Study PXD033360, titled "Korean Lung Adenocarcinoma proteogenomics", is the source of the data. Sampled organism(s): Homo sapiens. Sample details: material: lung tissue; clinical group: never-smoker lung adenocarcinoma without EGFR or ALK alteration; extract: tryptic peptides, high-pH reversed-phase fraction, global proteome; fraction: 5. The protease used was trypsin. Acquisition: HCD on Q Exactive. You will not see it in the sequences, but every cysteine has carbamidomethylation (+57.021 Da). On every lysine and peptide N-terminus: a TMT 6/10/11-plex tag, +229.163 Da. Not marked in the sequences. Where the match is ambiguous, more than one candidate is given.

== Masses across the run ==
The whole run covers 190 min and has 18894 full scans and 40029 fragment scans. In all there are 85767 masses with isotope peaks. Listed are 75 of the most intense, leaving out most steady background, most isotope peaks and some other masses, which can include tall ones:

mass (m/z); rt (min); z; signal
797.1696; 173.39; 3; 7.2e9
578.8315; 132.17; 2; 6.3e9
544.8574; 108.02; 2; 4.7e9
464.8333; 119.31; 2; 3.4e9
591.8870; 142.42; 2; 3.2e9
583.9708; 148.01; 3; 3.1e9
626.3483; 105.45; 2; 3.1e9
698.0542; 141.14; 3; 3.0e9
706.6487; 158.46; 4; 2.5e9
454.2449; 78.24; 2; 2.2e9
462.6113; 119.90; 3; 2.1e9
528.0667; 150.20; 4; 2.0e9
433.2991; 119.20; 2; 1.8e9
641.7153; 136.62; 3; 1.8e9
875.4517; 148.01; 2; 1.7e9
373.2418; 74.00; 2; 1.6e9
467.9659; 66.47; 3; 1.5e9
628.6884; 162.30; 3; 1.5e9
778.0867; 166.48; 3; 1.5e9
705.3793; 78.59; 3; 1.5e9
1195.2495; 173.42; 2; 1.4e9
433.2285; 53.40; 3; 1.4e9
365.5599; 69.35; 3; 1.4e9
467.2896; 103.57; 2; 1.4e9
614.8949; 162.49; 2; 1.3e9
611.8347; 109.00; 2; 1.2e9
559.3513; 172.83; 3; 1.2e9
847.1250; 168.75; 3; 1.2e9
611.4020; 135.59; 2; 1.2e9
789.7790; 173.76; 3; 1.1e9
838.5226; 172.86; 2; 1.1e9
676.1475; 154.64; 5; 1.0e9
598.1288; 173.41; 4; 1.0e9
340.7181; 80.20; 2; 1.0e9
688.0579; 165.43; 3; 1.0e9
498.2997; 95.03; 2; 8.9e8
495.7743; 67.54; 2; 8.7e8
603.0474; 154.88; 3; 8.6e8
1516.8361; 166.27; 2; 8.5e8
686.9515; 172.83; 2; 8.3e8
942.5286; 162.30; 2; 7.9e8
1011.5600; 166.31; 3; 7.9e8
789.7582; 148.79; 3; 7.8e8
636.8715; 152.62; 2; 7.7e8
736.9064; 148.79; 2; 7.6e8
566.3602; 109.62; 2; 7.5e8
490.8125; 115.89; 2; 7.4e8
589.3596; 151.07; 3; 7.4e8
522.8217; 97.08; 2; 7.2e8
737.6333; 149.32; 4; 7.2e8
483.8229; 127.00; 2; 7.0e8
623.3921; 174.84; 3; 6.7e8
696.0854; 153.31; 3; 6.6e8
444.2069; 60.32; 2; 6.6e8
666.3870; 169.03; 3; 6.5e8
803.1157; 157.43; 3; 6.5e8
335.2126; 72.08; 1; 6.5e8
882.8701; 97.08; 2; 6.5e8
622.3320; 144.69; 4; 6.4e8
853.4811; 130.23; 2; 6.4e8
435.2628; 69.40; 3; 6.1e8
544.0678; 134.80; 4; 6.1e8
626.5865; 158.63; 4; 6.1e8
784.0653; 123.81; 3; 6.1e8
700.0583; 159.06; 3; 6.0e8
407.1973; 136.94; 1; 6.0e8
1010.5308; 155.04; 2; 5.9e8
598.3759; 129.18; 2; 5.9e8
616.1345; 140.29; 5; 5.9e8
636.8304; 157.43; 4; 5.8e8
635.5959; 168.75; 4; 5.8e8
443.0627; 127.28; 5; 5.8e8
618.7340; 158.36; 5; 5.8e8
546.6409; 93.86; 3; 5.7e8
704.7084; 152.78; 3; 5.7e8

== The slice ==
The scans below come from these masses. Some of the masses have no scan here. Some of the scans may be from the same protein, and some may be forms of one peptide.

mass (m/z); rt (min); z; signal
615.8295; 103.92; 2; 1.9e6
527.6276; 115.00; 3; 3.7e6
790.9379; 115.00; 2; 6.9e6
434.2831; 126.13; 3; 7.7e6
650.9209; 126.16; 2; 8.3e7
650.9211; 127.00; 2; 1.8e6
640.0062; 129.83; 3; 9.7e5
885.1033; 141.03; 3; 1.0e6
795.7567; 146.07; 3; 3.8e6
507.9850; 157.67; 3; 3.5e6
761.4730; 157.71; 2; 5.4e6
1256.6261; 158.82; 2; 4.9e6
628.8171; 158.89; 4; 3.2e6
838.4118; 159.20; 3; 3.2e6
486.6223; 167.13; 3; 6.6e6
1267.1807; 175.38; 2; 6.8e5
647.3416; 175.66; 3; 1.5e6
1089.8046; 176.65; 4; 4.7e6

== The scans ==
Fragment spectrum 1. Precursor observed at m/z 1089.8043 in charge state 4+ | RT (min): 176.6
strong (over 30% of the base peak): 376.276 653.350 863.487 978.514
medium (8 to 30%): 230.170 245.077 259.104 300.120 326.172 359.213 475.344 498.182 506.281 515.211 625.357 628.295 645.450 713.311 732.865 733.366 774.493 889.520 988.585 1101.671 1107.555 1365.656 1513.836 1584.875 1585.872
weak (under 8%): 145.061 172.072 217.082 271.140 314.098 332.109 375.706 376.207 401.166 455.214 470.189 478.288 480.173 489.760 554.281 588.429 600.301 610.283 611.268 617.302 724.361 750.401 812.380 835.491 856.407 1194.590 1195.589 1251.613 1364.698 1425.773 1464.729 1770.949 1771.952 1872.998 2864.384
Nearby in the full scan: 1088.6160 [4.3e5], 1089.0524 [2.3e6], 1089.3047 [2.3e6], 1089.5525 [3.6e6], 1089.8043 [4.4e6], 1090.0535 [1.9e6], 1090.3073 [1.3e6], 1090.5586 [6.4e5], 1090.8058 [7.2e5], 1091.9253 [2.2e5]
Ions assigned:
m/z 376.276: y1
m/z 475.344: y2
m/z 588.429: y3
m/z 645.450: y4
m/z 774.493: y5
m/z 889.520: y6
m/z 988.585: y7
m/z 1101.671: y8
m/z 359.213: b1
m/z 506.281: b2
m/z 653.350: b3
m/z 750.401: b4
m/z 863.487: b5
m/z 978.514: b6
m/z 1107.555: b7
m/z 1194.590: b8
m/z 1251.613: b9
m/z 1365.656: b10
m/z 1464.729: b11
m/z 1513.836: y12-CH4SO
m/z 1584.875: y13-CH4SO
m/z 1770.949: y14-CH4SO
m/z 478.288: a2
m/z 625.357: a3
m/z 835.491: a5
m/z 145.061: int SG
m/z 172.072: int GN
m/z 217.082: int ES
m/z 245.077: int DE
m/z 259.104: int SGN
m/z 271.140: int GNV
m/z 300.120: int PSD
m/z 314.098: int DES-H2O
m/z 326.172: int PLD
m/z 332.109: int DES
m/z 401.166: int PSDT
m/z 455.214: int PLDE
m/z 515.211: int PSDTN
m/z 628.295: int PSDTNI
m/z 230.170: intact tag
m/z 1195.589: b8 M+1
m/z 1585.872: y13-CH4SO M+1
m/z 1771.952: y14-CH4SO M+1
Best match: EFFPLDESGNVVPSDTNILDTWAAM(ox)EELVDEGLVK selected as M+2
Certainty: possible, 55%
Could also be: EFFPLDESGNVVPSDTNILDTW(ox)AAMEELVDEGLVK selected as M+2 (unlikely, 20%); EFFPLDESGNVVP(ox)SDTNILDTWAAMEELVDEGLVK selected as M+2 (unlikely, 20%)
These differ only in where the modification sits.

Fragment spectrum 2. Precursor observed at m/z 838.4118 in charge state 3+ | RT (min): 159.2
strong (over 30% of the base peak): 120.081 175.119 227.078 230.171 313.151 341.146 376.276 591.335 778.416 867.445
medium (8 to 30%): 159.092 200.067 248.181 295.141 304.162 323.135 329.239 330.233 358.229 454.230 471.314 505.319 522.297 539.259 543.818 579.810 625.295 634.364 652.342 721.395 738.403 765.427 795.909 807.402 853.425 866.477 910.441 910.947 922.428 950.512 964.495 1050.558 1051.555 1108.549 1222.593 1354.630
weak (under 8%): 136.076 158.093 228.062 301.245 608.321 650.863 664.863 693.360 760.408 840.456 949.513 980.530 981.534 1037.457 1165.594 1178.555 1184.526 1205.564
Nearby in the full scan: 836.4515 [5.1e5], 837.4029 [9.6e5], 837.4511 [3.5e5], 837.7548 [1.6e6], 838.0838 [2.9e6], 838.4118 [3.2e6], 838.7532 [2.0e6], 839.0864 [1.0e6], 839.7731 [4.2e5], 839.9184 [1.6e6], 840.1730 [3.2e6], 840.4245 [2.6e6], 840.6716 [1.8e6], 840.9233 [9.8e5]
Ions assigned:
m/z 175.119: y1
m/z 539.259: y4
m/z 652.342: y5
m/z 765.427: y6
m/z 866.477: y7
m/z 329.239: b1
m/z 591.335: b3
m/z 738.403: b4
m/z 867.445: b5
m/z 980.530: b6
m/z 158.093: y1-NH3
m/z 949.513: y8-H2O
m/z 1050.558: y9-CH4SO
m/z 1165.594: y10-CH4SO
m/z 301.245: a1
m/z 120.081: imm. F
m/z 136.076: imm. Y
m/z 230.171: intact tag
m/z 950.512: y8-H2O M+1
m/z 981.534: b6 M+1
m/z 1051.555: y9-CH4SO M+1
Best match: VFDFELSSQDM(ox)TTLLSYNR selected as M+2
Certainty: possible, 60%
Could also be: VFDFELSSQ(deam)DM(ox)TTLLSYNR selected as M+1 (unlikely, 35%)
A deamidated peptide is hard to tell from a heavier isotope of the unmodified one.
Looks chimeric with: QLPFRGDDGIFDDNFIEER, charge 3, m/z 838.08; its peaks: y2 304.162, b2 471.314, y5 693.360, y6 807.402, y7 922.428, y8 1037.457, y9 1184.526, y11 1354.630

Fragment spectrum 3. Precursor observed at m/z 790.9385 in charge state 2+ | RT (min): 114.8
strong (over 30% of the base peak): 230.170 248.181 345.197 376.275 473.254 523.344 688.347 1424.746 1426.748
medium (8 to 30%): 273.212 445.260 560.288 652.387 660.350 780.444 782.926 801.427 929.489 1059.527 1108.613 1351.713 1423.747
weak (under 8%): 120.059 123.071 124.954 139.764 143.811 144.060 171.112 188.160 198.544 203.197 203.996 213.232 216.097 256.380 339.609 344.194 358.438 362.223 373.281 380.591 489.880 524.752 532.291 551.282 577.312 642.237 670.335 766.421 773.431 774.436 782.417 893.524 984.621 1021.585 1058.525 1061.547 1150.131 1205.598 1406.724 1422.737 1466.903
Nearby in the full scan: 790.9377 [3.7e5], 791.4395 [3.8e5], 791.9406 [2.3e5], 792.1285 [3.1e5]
Ions assigned:
m/z 376.275: y1
m/z 523.344: y2
m/z 652.387: y3
m/z 780.444: y4
m/z 893.524: y5
m/z 1021.585: y6
m/z 1108.613: y7
m/z 345.197: b1
m/z 473.254: b2
m/z 560.288: b3
m/z 688.347: b4
m/z 801.427: b5
m/z 929.489: b6
m/z 1058.525: b7
m/z 1205.598: b8
m/z 670.335: b4-H2O
m/z 445.260: a2
m/z 532.291: a3
m/z 660.350: a4
m/z 773.431: a5
m/z 782.417: parent-NH3^2
m/z 216.097: int QS
m/z 230.170: intact tag
Best match: DQSQIQEFK
Certainty: confident, 99%

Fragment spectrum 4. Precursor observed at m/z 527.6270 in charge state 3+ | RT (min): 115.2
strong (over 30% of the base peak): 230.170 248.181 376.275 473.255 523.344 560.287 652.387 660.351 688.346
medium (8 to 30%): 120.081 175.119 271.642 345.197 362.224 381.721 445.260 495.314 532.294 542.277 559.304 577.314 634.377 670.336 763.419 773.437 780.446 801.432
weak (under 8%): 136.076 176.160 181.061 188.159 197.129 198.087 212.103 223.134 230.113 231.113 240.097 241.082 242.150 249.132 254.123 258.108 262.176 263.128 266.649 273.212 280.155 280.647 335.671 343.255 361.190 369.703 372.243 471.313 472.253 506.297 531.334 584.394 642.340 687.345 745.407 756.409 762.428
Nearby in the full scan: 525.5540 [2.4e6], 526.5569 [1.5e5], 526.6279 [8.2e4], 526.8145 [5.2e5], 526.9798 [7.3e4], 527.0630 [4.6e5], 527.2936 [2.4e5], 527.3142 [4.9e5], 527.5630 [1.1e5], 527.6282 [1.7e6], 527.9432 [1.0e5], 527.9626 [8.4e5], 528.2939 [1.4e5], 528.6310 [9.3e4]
The same neutral mass as scan 3, at another charge and at about the same time. The peaks in common include that scan's b2, b3, b4, b5, y1, y2, y3 and y4.
Ions assigned:
m/z 376.275: y1
m/z 523.344: y2
m/z 262.176: y2^2
m/z 652.387: y3
m/z 780.446: y4
m/z 345.197: b1
m/z 473.255: b2
m/z 560.287: b3
m/z 688.346: b4
m/z 801.432: b5
m/z 634.377: y3-H2O
m/z 762.428: y4-H2O
m/z 763.419: y4-NH3
m/z 381.721: y4-H2O^2
m/z 542.277: b3-H2O
m/z 670.336: b4-H2O
m/z 445.260: a2
m/z 532.294: a3
m/z 660.351: a4
m/z 773.437: a5
m/z 230.113: int QE-CO
m/z 240.097: int QE-H2O
m/z 242.150: int QI
m/z 258.108: int QE
m/z 120.081: imm. F
m/z 230.170: intact tag
Best match: DQSQIQEFK
Certainty: confident, 99%

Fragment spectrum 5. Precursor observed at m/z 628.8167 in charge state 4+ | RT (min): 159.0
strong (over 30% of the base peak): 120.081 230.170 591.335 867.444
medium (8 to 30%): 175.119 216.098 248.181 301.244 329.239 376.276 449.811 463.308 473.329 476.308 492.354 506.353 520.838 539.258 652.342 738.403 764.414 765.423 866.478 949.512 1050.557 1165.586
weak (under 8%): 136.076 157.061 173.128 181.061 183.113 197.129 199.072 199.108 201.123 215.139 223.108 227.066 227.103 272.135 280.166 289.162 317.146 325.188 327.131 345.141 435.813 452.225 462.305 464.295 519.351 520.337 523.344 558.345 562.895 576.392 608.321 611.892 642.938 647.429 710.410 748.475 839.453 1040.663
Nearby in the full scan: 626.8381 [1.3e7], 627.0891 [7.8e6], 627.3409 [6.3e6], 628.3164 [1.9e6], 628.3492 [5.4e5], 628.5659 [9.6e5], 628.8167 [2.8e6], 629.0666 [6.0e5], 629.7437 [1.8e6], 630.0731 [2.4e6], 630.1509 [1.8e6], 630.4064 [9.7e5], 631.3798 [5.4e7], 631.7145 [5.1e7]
Ions assigned:
m/z 175.119: y1
m/z 289.162: y2
m/z 452.225: y3
m/z 539.258: y4
m/z 652.342: y5
m/z 765.423: y6
m/z 866.478: y7
m/z 329.239: b1
m/z 476.308: b2
m/z 591.335: b3
m/z 738.403: b4
m/z 867.444: b5
m/z 272.135: y2-NH3
m/z 949.512: y8-H2O
m/z 1050.557: y9-CH4SO
m/z 1165.586: y10-CH4SO
m/z 301.244: a1
m/z 710.410: a4
m/z 839.453: a5
m/z 173.128: int LS-CO
m/z 183.113: int LS-H2O
m/z 197.129: int TL-H2O
m/z 201.123: int LS
m/z 215.139: int TL
m/z 216.098: int SQ
m/z 120.081: imm. F
m/z 136.076: imm. Y
m/z 230.170: intact tag
Best match: VFDFELSSQDM(ox)TTLLSYNR selected as M+1
Certainty: probable, 90%

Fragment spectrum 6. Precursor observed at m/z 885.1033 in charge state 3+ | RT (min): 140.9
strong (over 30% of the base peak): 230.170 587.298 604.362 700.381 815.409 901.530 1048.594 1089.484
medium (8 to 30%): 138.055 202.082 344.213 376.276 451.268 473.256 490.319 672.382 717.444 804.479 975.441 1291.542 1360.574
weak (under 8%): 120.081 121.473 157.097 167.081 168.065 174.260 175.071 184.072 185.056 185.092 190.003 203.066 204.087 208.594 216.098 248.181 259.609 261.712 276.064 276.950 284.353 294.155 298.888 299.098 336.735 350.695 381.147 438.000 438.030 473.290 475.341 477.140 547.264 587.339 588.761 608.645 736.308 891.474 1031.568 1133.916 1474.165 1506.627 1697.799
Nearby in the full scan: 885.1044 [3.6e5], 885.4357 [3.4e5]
Ions assigned:
m/z 376.276: y1
m/z 490.319: y2
m/z 604.362: y3
m/z 717.444: y4
m/z 804.479: y5
m/z 901.530: y6
m/z 451.268: y6^2
m/z 1048.594: y7
m/z 344.213: b1
m/z 473.256: b2
m/z 587.298: b3
m/z 700.381: b4
m/z 815.409: b5
m/z 975.441: b6
m/z 1089.484: b7
m/z 1291.542: b9
m/z 1506.627: b11
m/z 473.290: y2-NH3
m/z 587.339: y3-NH3
m/z 1031.568: y7-NH3
m/z 1360.574: b10-H2O
m/z 672.382: a4
m/z 157.097: int PS-CO
m/z 167.081: int PS-H2O
m/z 175.071: int SD-CO
m/z 184.072: int NS-H2O
m/z 185.056: int SD-H2O
m/z 185.092: int PS
m/z 202.082: int NS
m/z 203.066: int SD
m/z 216.098: int SQ
m/z 276.064: int DC
m/z 477.140: int DCNS
m/z 120.081: imm. F
m/z 230.170: intact tag
Best match: NENLDCNSDSQVFPSLNNK
Certainty: confident, 99%

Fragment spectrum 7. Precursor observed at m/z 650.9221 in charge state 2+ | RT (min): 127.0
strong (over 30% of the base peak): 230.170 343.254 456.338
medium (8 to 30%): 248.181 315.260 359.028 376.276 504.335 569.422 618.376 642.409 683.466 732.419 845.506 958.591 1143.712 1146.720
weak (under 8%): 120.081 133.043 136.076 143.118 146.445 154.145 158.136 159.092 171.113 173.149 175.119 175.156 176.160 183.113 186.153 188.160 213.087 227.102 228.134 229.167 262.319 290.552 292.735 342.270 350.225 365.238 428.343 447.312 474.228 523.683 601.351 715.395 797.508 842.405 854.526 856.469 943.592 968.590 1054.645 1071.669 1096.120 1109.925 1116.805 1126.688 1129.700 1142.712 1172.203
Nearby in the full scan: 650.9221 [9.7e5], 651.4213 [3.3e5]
Ions assigned:
m/z 376.276: y1
m/z 447.312: y2
m/z 504.335: y3
m/z 618.376: y4
m/z 732.419: y5
m/z 845.506: y6
m/z 958.591: y7
m/z 343.254: b1
m/z 456.338: b2
m/z 569.422: b3
m/z 683.466: b4
m/z 797.508: b5
m/z 854.526: b6
m/z 601.351: y4-NH3
m/z 715.395: y5-NH3
m/z 315.260: a1
m/z 428.343: a2
m/z 642.409: parent-NH3^2
m/z 228.134: int LN
m/z 230.170: intact tag
Best match: LLLNNGAK
Certainty: confident, 99%

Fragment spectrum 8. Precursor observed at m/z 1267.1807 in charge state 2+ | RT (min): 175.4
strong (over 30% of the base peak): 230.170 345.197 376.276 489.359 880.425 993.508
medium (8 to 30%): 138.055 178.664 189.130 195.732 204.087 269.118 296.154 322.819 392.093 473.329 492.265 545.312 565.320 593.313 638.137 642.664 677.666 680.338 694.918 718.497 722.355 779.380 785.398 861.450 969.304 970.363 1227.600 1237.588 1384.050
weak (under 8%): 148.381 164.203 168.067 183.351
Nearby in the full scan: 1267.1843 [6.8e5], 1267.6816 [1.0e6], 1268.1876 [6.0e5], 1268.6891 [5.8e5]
Ions assigned:
m/z 376.276: y1
m/z 489.359: y2
m/z 345.197: b1
m/z 492.265: b2
m/z 593.313: b3
m/z 722.355: b4
m/z 779.380: b5
m/z 880.425: b6
m/z 993.508: b7
m/z 1227.600: b9
m/z 565.320: a3
m/z 230.170: intact tag
Best match: DFTEGTLFSVNQEFSLIK
Certainty: confident, 99%

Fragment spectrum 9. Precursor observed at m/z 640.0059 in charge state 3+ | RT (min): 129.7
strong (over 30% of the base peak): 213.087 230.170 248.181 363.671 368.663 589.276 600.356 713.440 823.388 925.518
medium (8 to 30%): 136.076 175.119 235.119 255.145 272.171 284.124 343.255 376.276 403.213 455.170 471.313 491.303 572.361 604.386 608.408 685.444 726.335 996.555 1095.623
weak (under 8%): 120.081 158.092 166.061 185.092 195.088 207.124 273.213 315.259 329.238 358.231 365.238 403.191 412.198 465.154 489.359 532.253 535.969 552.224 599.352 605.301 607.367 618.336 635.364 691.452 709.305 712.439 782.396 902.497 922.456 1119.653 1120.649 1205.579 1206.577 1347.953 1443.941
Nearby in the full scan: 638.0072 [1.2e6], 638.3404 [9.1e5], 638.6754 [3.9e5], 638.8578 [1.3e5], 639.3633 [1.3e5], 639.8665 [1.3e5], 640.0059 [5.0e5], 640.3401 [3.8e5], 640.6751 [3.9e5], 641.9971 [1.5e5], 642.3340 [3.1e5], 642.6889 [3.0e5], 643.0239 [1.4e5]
Ions assigned:
m/z 175.119: y1
m/z 272.171: y2
m/z 403.213: y3
m/z 532.253: y4
m/z 589.276: y5
m/z 726.335: y6
m/z 363.671: y6^2
m/z 823.388: y7
m/z 412.198: y7^2
m/z 922.456: y8
m/z 1205.579: y11
m/z 343.255: b1
m/z 471.313: b2
m/z 600.356: b3
m/z 713.440: b4
m/z 925.518: b6
m/z 996.555: b7
m/z 1095.623: b8
m/z 158.092: y1-NH3
m/z 255.145: y2-NH3
m/z 709.305: y6-NH3
m/z 403.191: y7-H2O^2
m/z 315.259: a1
m/z 572.361: a3
m/z 685.444: a4
m/z 185.092: int PD-CO
m/z 195.088: int HG
m/z 207.124: int PH-CO
m/z 213.087: int PD
m/z 235.119: int PH
m/z 284.124: int PDA
m/z 455.170: int HGEM
m/z 552.224: int PHGEM
m/z 230.170: intact tag
m/z 1206.577: y11 M+1
Best match: LQELPDAVPHGEMPR
Certainty: confident, 99%

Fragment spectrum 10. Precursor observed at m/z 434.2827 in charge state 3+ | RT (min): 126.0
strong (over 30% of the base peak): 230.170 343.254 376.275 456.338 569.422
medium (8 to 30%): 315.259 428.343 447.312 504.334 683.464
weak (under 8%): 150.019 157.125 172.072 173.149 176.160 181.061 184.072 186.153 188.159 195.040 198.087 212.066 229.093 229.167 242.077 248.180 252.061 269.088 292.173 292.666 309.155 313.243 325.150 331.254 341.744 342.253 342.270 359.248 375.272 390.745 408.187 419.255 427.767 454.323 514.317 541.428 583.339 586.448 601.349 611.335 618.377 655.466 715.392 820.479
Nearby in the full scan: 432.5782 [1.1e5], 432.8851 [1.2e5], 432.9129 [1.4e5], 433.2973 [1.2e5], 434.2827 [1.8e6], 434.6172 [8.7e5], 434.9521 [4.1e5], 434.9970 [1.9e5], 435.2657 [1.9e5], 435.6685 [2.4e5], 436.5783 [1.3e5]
The same neutral mass as scan 7, in a different charge state. The peaks in common include that scan's b1, b2, b3, b4, y1, y2, y3 and y4.
Ions assigned:
m/z 376.275: y1
m/z 447.312: y2
m/z 504.334: y3
m/z 618.377: y4
m/z 343.254: b1
m/z 456.338: b2
m/z 569.422: b3
m/z 683.464: b4
m/z 359.248: y1-NH3
m/z 601.349: y4-NH3
m/z 715.392: y5-NH3
m/z 315.259: a1
m/z 428.343: a2
m/z 541.428: a3
m/z 655.466: a4
m/z 172.072: int NG
m/z 229.093: int NN
m/z 230.170: intact tag
Best match: LLLNNGAK
Certainty: confident, 99%

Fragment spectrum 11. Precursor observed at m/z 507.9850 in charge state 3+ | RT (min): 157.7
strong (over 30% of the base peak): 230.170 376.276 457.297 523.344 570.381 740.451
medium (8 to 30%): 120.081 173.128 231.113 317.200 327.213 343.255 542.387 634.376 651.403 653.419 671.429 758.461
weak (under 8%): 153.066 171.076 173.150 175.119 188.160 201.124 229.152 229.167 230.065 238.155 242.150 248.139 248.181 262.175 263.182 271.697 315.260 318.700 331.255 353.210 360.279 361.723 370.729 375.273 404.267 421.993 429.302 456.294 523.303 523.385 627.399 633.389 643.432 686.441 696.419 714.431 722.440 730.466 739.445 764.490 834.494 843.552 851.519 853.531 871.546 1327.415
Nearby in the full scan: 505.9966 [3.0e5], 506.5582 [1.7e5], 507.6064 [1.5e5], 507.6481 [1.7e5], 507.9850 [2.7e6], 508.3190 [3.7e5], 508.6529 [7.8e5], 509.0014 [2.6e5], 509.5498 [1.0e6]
Ions assigned:
m/z 376.276: y1
m/z 523.344: y2
m/z 262.175: y2^2
m/z 651.403: y3
m/z 764.490: y4
m/z 851.519: y5
m/z 343.255: b1
m/z 457.297: b2
m/z 570.381: b3
m/z 671.429: b4
m/z 758.461: b5
m/z 871.546: b6
m/z 633.389: y3-H2O
m/z 634.376: y3-NH3
m/z 834.494: y5-NH3
m/z 653.419: b4-H2O
m/z 740.451: b5-H2O
m/z 853.531: b6-H2O
m/z 315.260: a1
m/z 429.302: a2
m/z 542.387: a3
m/z 643.432: a4
m/z 730.466: a5
m/z 843.552: a6
m/z 173.128: int SL-CO
m/z 201.124: int SL
m/z 242.150: int LQ
m/z 120.081: imm. F
m/z 230.170: intact tag
Best match: LNITSLQFK
Certainty: confident, 99%

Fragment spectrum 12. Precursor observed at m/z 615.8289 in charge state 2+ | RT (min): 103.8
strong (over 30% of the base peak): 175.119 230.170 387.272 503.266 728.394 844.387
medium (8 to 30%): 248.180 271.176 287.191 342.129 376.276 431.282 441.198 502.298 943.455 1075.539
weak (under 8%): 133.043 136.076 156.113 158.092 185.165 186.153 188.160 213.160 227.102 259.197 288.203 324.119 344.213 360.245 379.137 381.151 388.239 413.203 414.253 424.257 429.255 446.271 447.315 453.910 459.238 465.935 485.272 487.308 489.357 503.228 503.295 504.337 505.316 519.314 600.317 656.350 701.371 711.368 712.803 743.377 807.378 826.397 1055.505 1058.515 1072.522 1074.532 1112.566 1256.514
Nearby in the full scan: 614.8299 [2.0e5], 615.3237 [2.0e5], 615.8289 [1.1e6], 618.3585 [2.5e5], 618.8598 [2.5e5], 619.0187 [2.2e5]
Ions assigned:
m/z 175.119: y1
m/z 288.203: y2
m/z 387.272: y3
m/z 502.298: y4
m/z 728.394: y6
m/z 287.191: b1
m/z 388.239: b2
m/z 503.266: b3
m/z 600.317: b4
m/z 844.387: b6
m/z 943.455: b7
m/z 158.092: y1-NH3
m/z 271.176: y2-NH3
m/z 485.272: y4-NH3
m/z 711.368: y6-NH3
m/z 826.397: y7-NH3
m/z 259.197: a1
m/z 360.245: a2
m/z 185.165: int VI-CO
m/z 213.160: int VI
m/z 227.102: int PE
m/z 324.119: int DPE-H2O
m/z 342.129: int DPE
m/z 441.198: int PEDV
m/z 230.170: intact tag
Best match: GTDPEDVIR
Certainty: confident, 99%

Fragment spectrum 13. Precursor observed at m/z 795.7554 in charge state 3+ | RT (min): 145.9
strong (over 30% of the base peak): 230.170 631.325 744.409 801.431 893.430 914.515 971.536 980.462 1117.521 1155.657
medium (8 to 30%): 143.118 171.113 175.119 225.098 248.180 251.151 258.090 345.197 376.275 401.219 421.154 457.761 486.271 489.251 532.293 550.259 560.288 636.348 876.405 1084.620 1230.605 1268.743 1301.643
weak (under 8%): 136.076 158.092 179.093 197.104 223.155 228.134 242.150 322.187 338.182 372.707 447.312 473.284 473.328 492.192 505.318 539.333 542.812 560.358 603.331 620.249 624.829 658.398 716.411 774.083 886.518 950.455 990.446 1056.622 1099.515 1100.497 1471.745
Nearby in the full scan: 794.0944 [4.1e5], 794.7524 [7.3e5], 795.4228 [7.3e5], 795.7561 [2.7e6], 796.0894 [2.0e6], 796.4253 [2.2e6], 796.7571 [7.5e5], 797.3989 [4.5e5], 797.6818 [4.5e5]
Ions assigned:
m/z 175.119: y1
m/z 473.284: y4
m/z 636.348: y5
m/z 893.430: y7
m/z 980.462: y8
m/z 1117.521: y9
m/z 1230.605: y10
m/z 1301.643: y11
m/z 1471.745: y13
m/z 345.197: b1
m/z 489.251: b3
m/z 560.288: b4
m/z 631.325: b5
m/z 744.409: b6
m/z 801.431: b7
m/z 914.515: b8
m/z 971.536: b9
m/z 1084.620: b10
m/z 1155.657: b11
m/z 1268.743: b12
m/z 158.092: y1-NH3
m/z 876.405: y7-NH3
m/z 1099.515: y9-H2O
m/z 1100.497: y9-NH3
m/z 550.259: y9-H2O^2
m/z 532.293: a4
m/z 603.331: a5
m/z 716.411: a6
m/z 886.518: a8
m/z 1056.622: a10
m/z 143.118: int LG-CO
m/z 171.113: int LG
m/z 197.104: int HS-CO
m/z 223.155: int LH-CO
m/z 225.098: int HS
m/z 228.134: int QV
m/z 242.150: int ALG
m/z 251.151: int LH
m/z 258.090: int PC
m/z 322.187: int ALH
m/z 338.182: int LHS
m/z 421.154: int PCY
m/z 492.192: int PCYA
m/z 620.249: int PCYAQ
m/z 136.076: imm. Y
m/z 230.170: intact tag
Best match: DSGAALGLGIALHSPCYAQVR
Certainty: confident, 99%

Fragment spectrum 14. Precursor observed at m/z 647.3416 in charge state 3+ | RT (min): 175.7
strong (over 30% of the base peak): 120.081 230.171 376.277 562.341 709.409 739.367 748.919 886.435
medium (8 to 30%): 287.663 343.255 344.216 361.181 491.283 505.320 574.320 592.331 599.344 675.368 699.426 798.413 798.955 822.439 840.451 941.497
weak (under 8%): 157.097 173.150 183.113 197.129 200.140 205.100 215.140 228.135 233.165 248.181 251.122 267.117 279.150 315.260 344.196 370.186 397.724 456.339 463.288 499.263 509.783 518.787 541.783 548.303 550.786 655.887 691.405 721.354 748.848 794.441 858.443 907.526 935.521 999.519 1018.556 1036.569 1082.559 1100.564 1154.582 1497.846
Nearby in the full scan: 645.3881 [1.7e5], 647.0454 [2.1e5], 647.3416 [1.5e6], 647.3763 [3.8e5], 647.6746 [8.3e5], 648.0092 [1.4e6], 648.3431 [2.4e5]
Ions assigned:
m/z 376.277: y1
m/z 505.320: y2
m/z 562.341: y3
m/z 709.409: y4
m/z 840.451: y5
m/z 941.497: y6
m/z 344.216: b1
m/z 491.283: b2
m/z 592.331: b3
m/z 739.367: b4
m/z 886.435: b5
m/z 999.519: b6
m/z 1100.564: b7
m/z 691.405: y4-H2O
m/z 822.439: y5-H2O
m/z 1036.569: y7-H2O
m/z 518.787: y7-H2O^2
m/z 574.320: b3-H2O
m/z 675.368: b4-CH4SO
m/z 721.354: b4-H2O
m/z 935.521: b6-CH4SO
m/z 1082.559: b7-H2O
m/z 463.288: a2
m/z 858.443: a5
m/z 197.129: int LT-H2O
m/z 215.140: int LT
m/z 120.081: imm. F
m/z 230.171: intact tag
Best match: NFTM(ox)FLTMFGEK
Certainty: confident, 99%

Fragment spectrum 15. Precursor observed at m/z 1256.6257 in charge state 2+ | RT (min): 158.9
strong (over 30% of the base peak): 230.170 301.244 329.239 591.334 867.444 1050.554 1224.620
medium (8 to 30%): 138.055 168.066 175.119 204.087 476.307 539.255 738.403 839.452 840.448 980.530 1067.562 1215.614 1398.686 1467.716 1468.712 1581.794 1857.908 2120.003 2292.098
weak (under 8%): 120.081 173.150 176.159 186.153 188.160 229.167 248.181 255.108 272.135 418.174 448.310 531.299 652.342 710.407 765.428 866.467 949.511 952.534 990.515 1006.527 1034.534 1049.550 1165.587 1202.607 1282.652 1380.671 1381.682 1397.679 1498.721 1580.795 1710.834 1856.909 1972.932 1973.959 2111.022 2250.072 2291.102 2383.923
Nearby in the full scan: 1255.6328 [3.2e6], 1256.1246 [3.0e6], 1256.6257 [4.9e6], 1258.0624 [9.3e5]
Ions assigned:
m/z 175.119: y1
m/z 539.255: y4
m/z 652.342: y5
m/z 765.428: y6
m/z 866.467: y7
m/z 329.239: b1
m/z 476.307: b2
m/z 591.334: b3
m/z 738.403: b4
m/z 867.444: b5
m/z 980.530: b6
m/z 1067.562: b7
m/z 1282.652: b9
m/z 1397.679: b10
m/z 272.135: y2-NH3
m/z 949.511: y8-H2O
m/z 1050.554: y9-CH4SO
m/z 1165.587: y10-CH4SO
m/z 1380.671: y12-CH4SO
m/z 1467.716: y13-CH4SO
m/z 1580.795: y14-CH4SO
m/z 1856.909: y16-CH4SO
m/z 1049.550: b7-H2O
m/z 301.244: a1
m/z 448.310: a2
m/z 710.407: a4
m/z 839.452: a5
m/z 952.534: a6
m/z 120.081: imm. F
m/z 230.170: intact tag
m/z 840.448: a5 M+1
m/z 1381.682: y12-CH4SO M+1
m/z 1398.686: b10 M+1
m/z 1468.712: y13-CH4SO M+1
m/z 1581.794: y14-CH4SO M+1
m/z 1857.908: y16-CH4SO M+1
Best match: VFDFELSSQDM(ox)TTLLSYNR selected as M+1
Certainty: probable, 90%

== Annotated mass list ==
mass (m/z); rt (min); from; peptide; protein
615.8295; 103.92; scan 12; GTDPEDVIR; MYL12A (or a close relative)
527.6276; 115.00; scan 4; DQSQIQEFK; MYL12A (or a close relative)
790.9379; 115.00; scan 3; DQSQIQEFK; MYL12A (or a close relative)
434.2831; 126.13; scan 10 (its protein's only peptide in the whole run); LLLNNGAK; AKR1B1 (rests on one peptide)
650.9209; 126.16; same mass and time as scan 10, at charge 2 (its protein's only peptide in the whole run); LLLNNGAK; AKR1B1 (rests on one peptide)
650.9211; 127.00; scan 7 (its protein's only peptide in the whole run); LLLNNGAK; AKR1B1 (rests on one peptide)
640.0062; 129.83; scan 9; LQELPDAVPHGEMPR; MCM5
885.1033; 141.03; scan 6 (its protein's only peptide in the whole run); NENLDCNSDSQVFPSLNNK; TMEM87B (rests on one peptide)
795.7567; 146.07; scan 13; DSGAALGLGIALHSPCYAQVR; G6PC3
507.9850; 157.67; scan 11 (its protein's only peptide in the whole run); LNITSLQFK; POLR1F (rests on one peptide)
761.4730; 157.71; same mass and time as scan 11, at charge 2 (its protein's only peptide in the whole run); LNITSLQFK; POLR1F (rests on one peptide)
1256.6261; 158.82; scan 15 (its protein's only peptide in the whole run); VFDFELSSQDM(ox)TTLLSYNR selected as M+1; AKR1B1 (rests on one peptide)
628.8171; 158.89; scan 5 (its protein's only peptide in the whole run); VFDFELSSQDM(ox)TTLLSYNR selected as M+1; AKR1B1 (rests on one peptide)
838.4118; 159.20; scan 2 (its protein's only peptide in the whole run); VFDFELSSQDM(ox)TTLLSYNR selected as M+2 (uncertain); AKR1B1 (rests on one peptide)
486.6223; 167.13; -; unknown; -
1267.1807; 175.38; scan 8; DFTEGTLFSVNQEFSLIK; CUL5
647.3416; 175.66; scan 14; NFTM(ox)FLTMFGEK; MYL12A (or a close relative)
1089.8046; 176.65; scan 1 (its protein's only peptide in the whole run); EFFPLDESGNVVPSDTNILDTWAAM(ox)EELVDEGLVK selected as M+2 (site uncertain); AKR1B1 (rests on one peptide)

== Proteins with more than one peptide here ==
- Scans 1, 2, 5, 7, 10 and 15: 3 peptides of Aldo-keto reductase family 1 member B1 (AKR1B1, P15121). These scans cover residues 5-12, 121-155 and 276-294 of its 316 residues.
- Scans 3, 4, 12 and 14: 3 peptides of Myosin regulatory light chain 12A (MYL12A, P19105). These scans cover residues 26-34, 81-92 and 95-103 of its 171 residues. Each could also come from a close relative.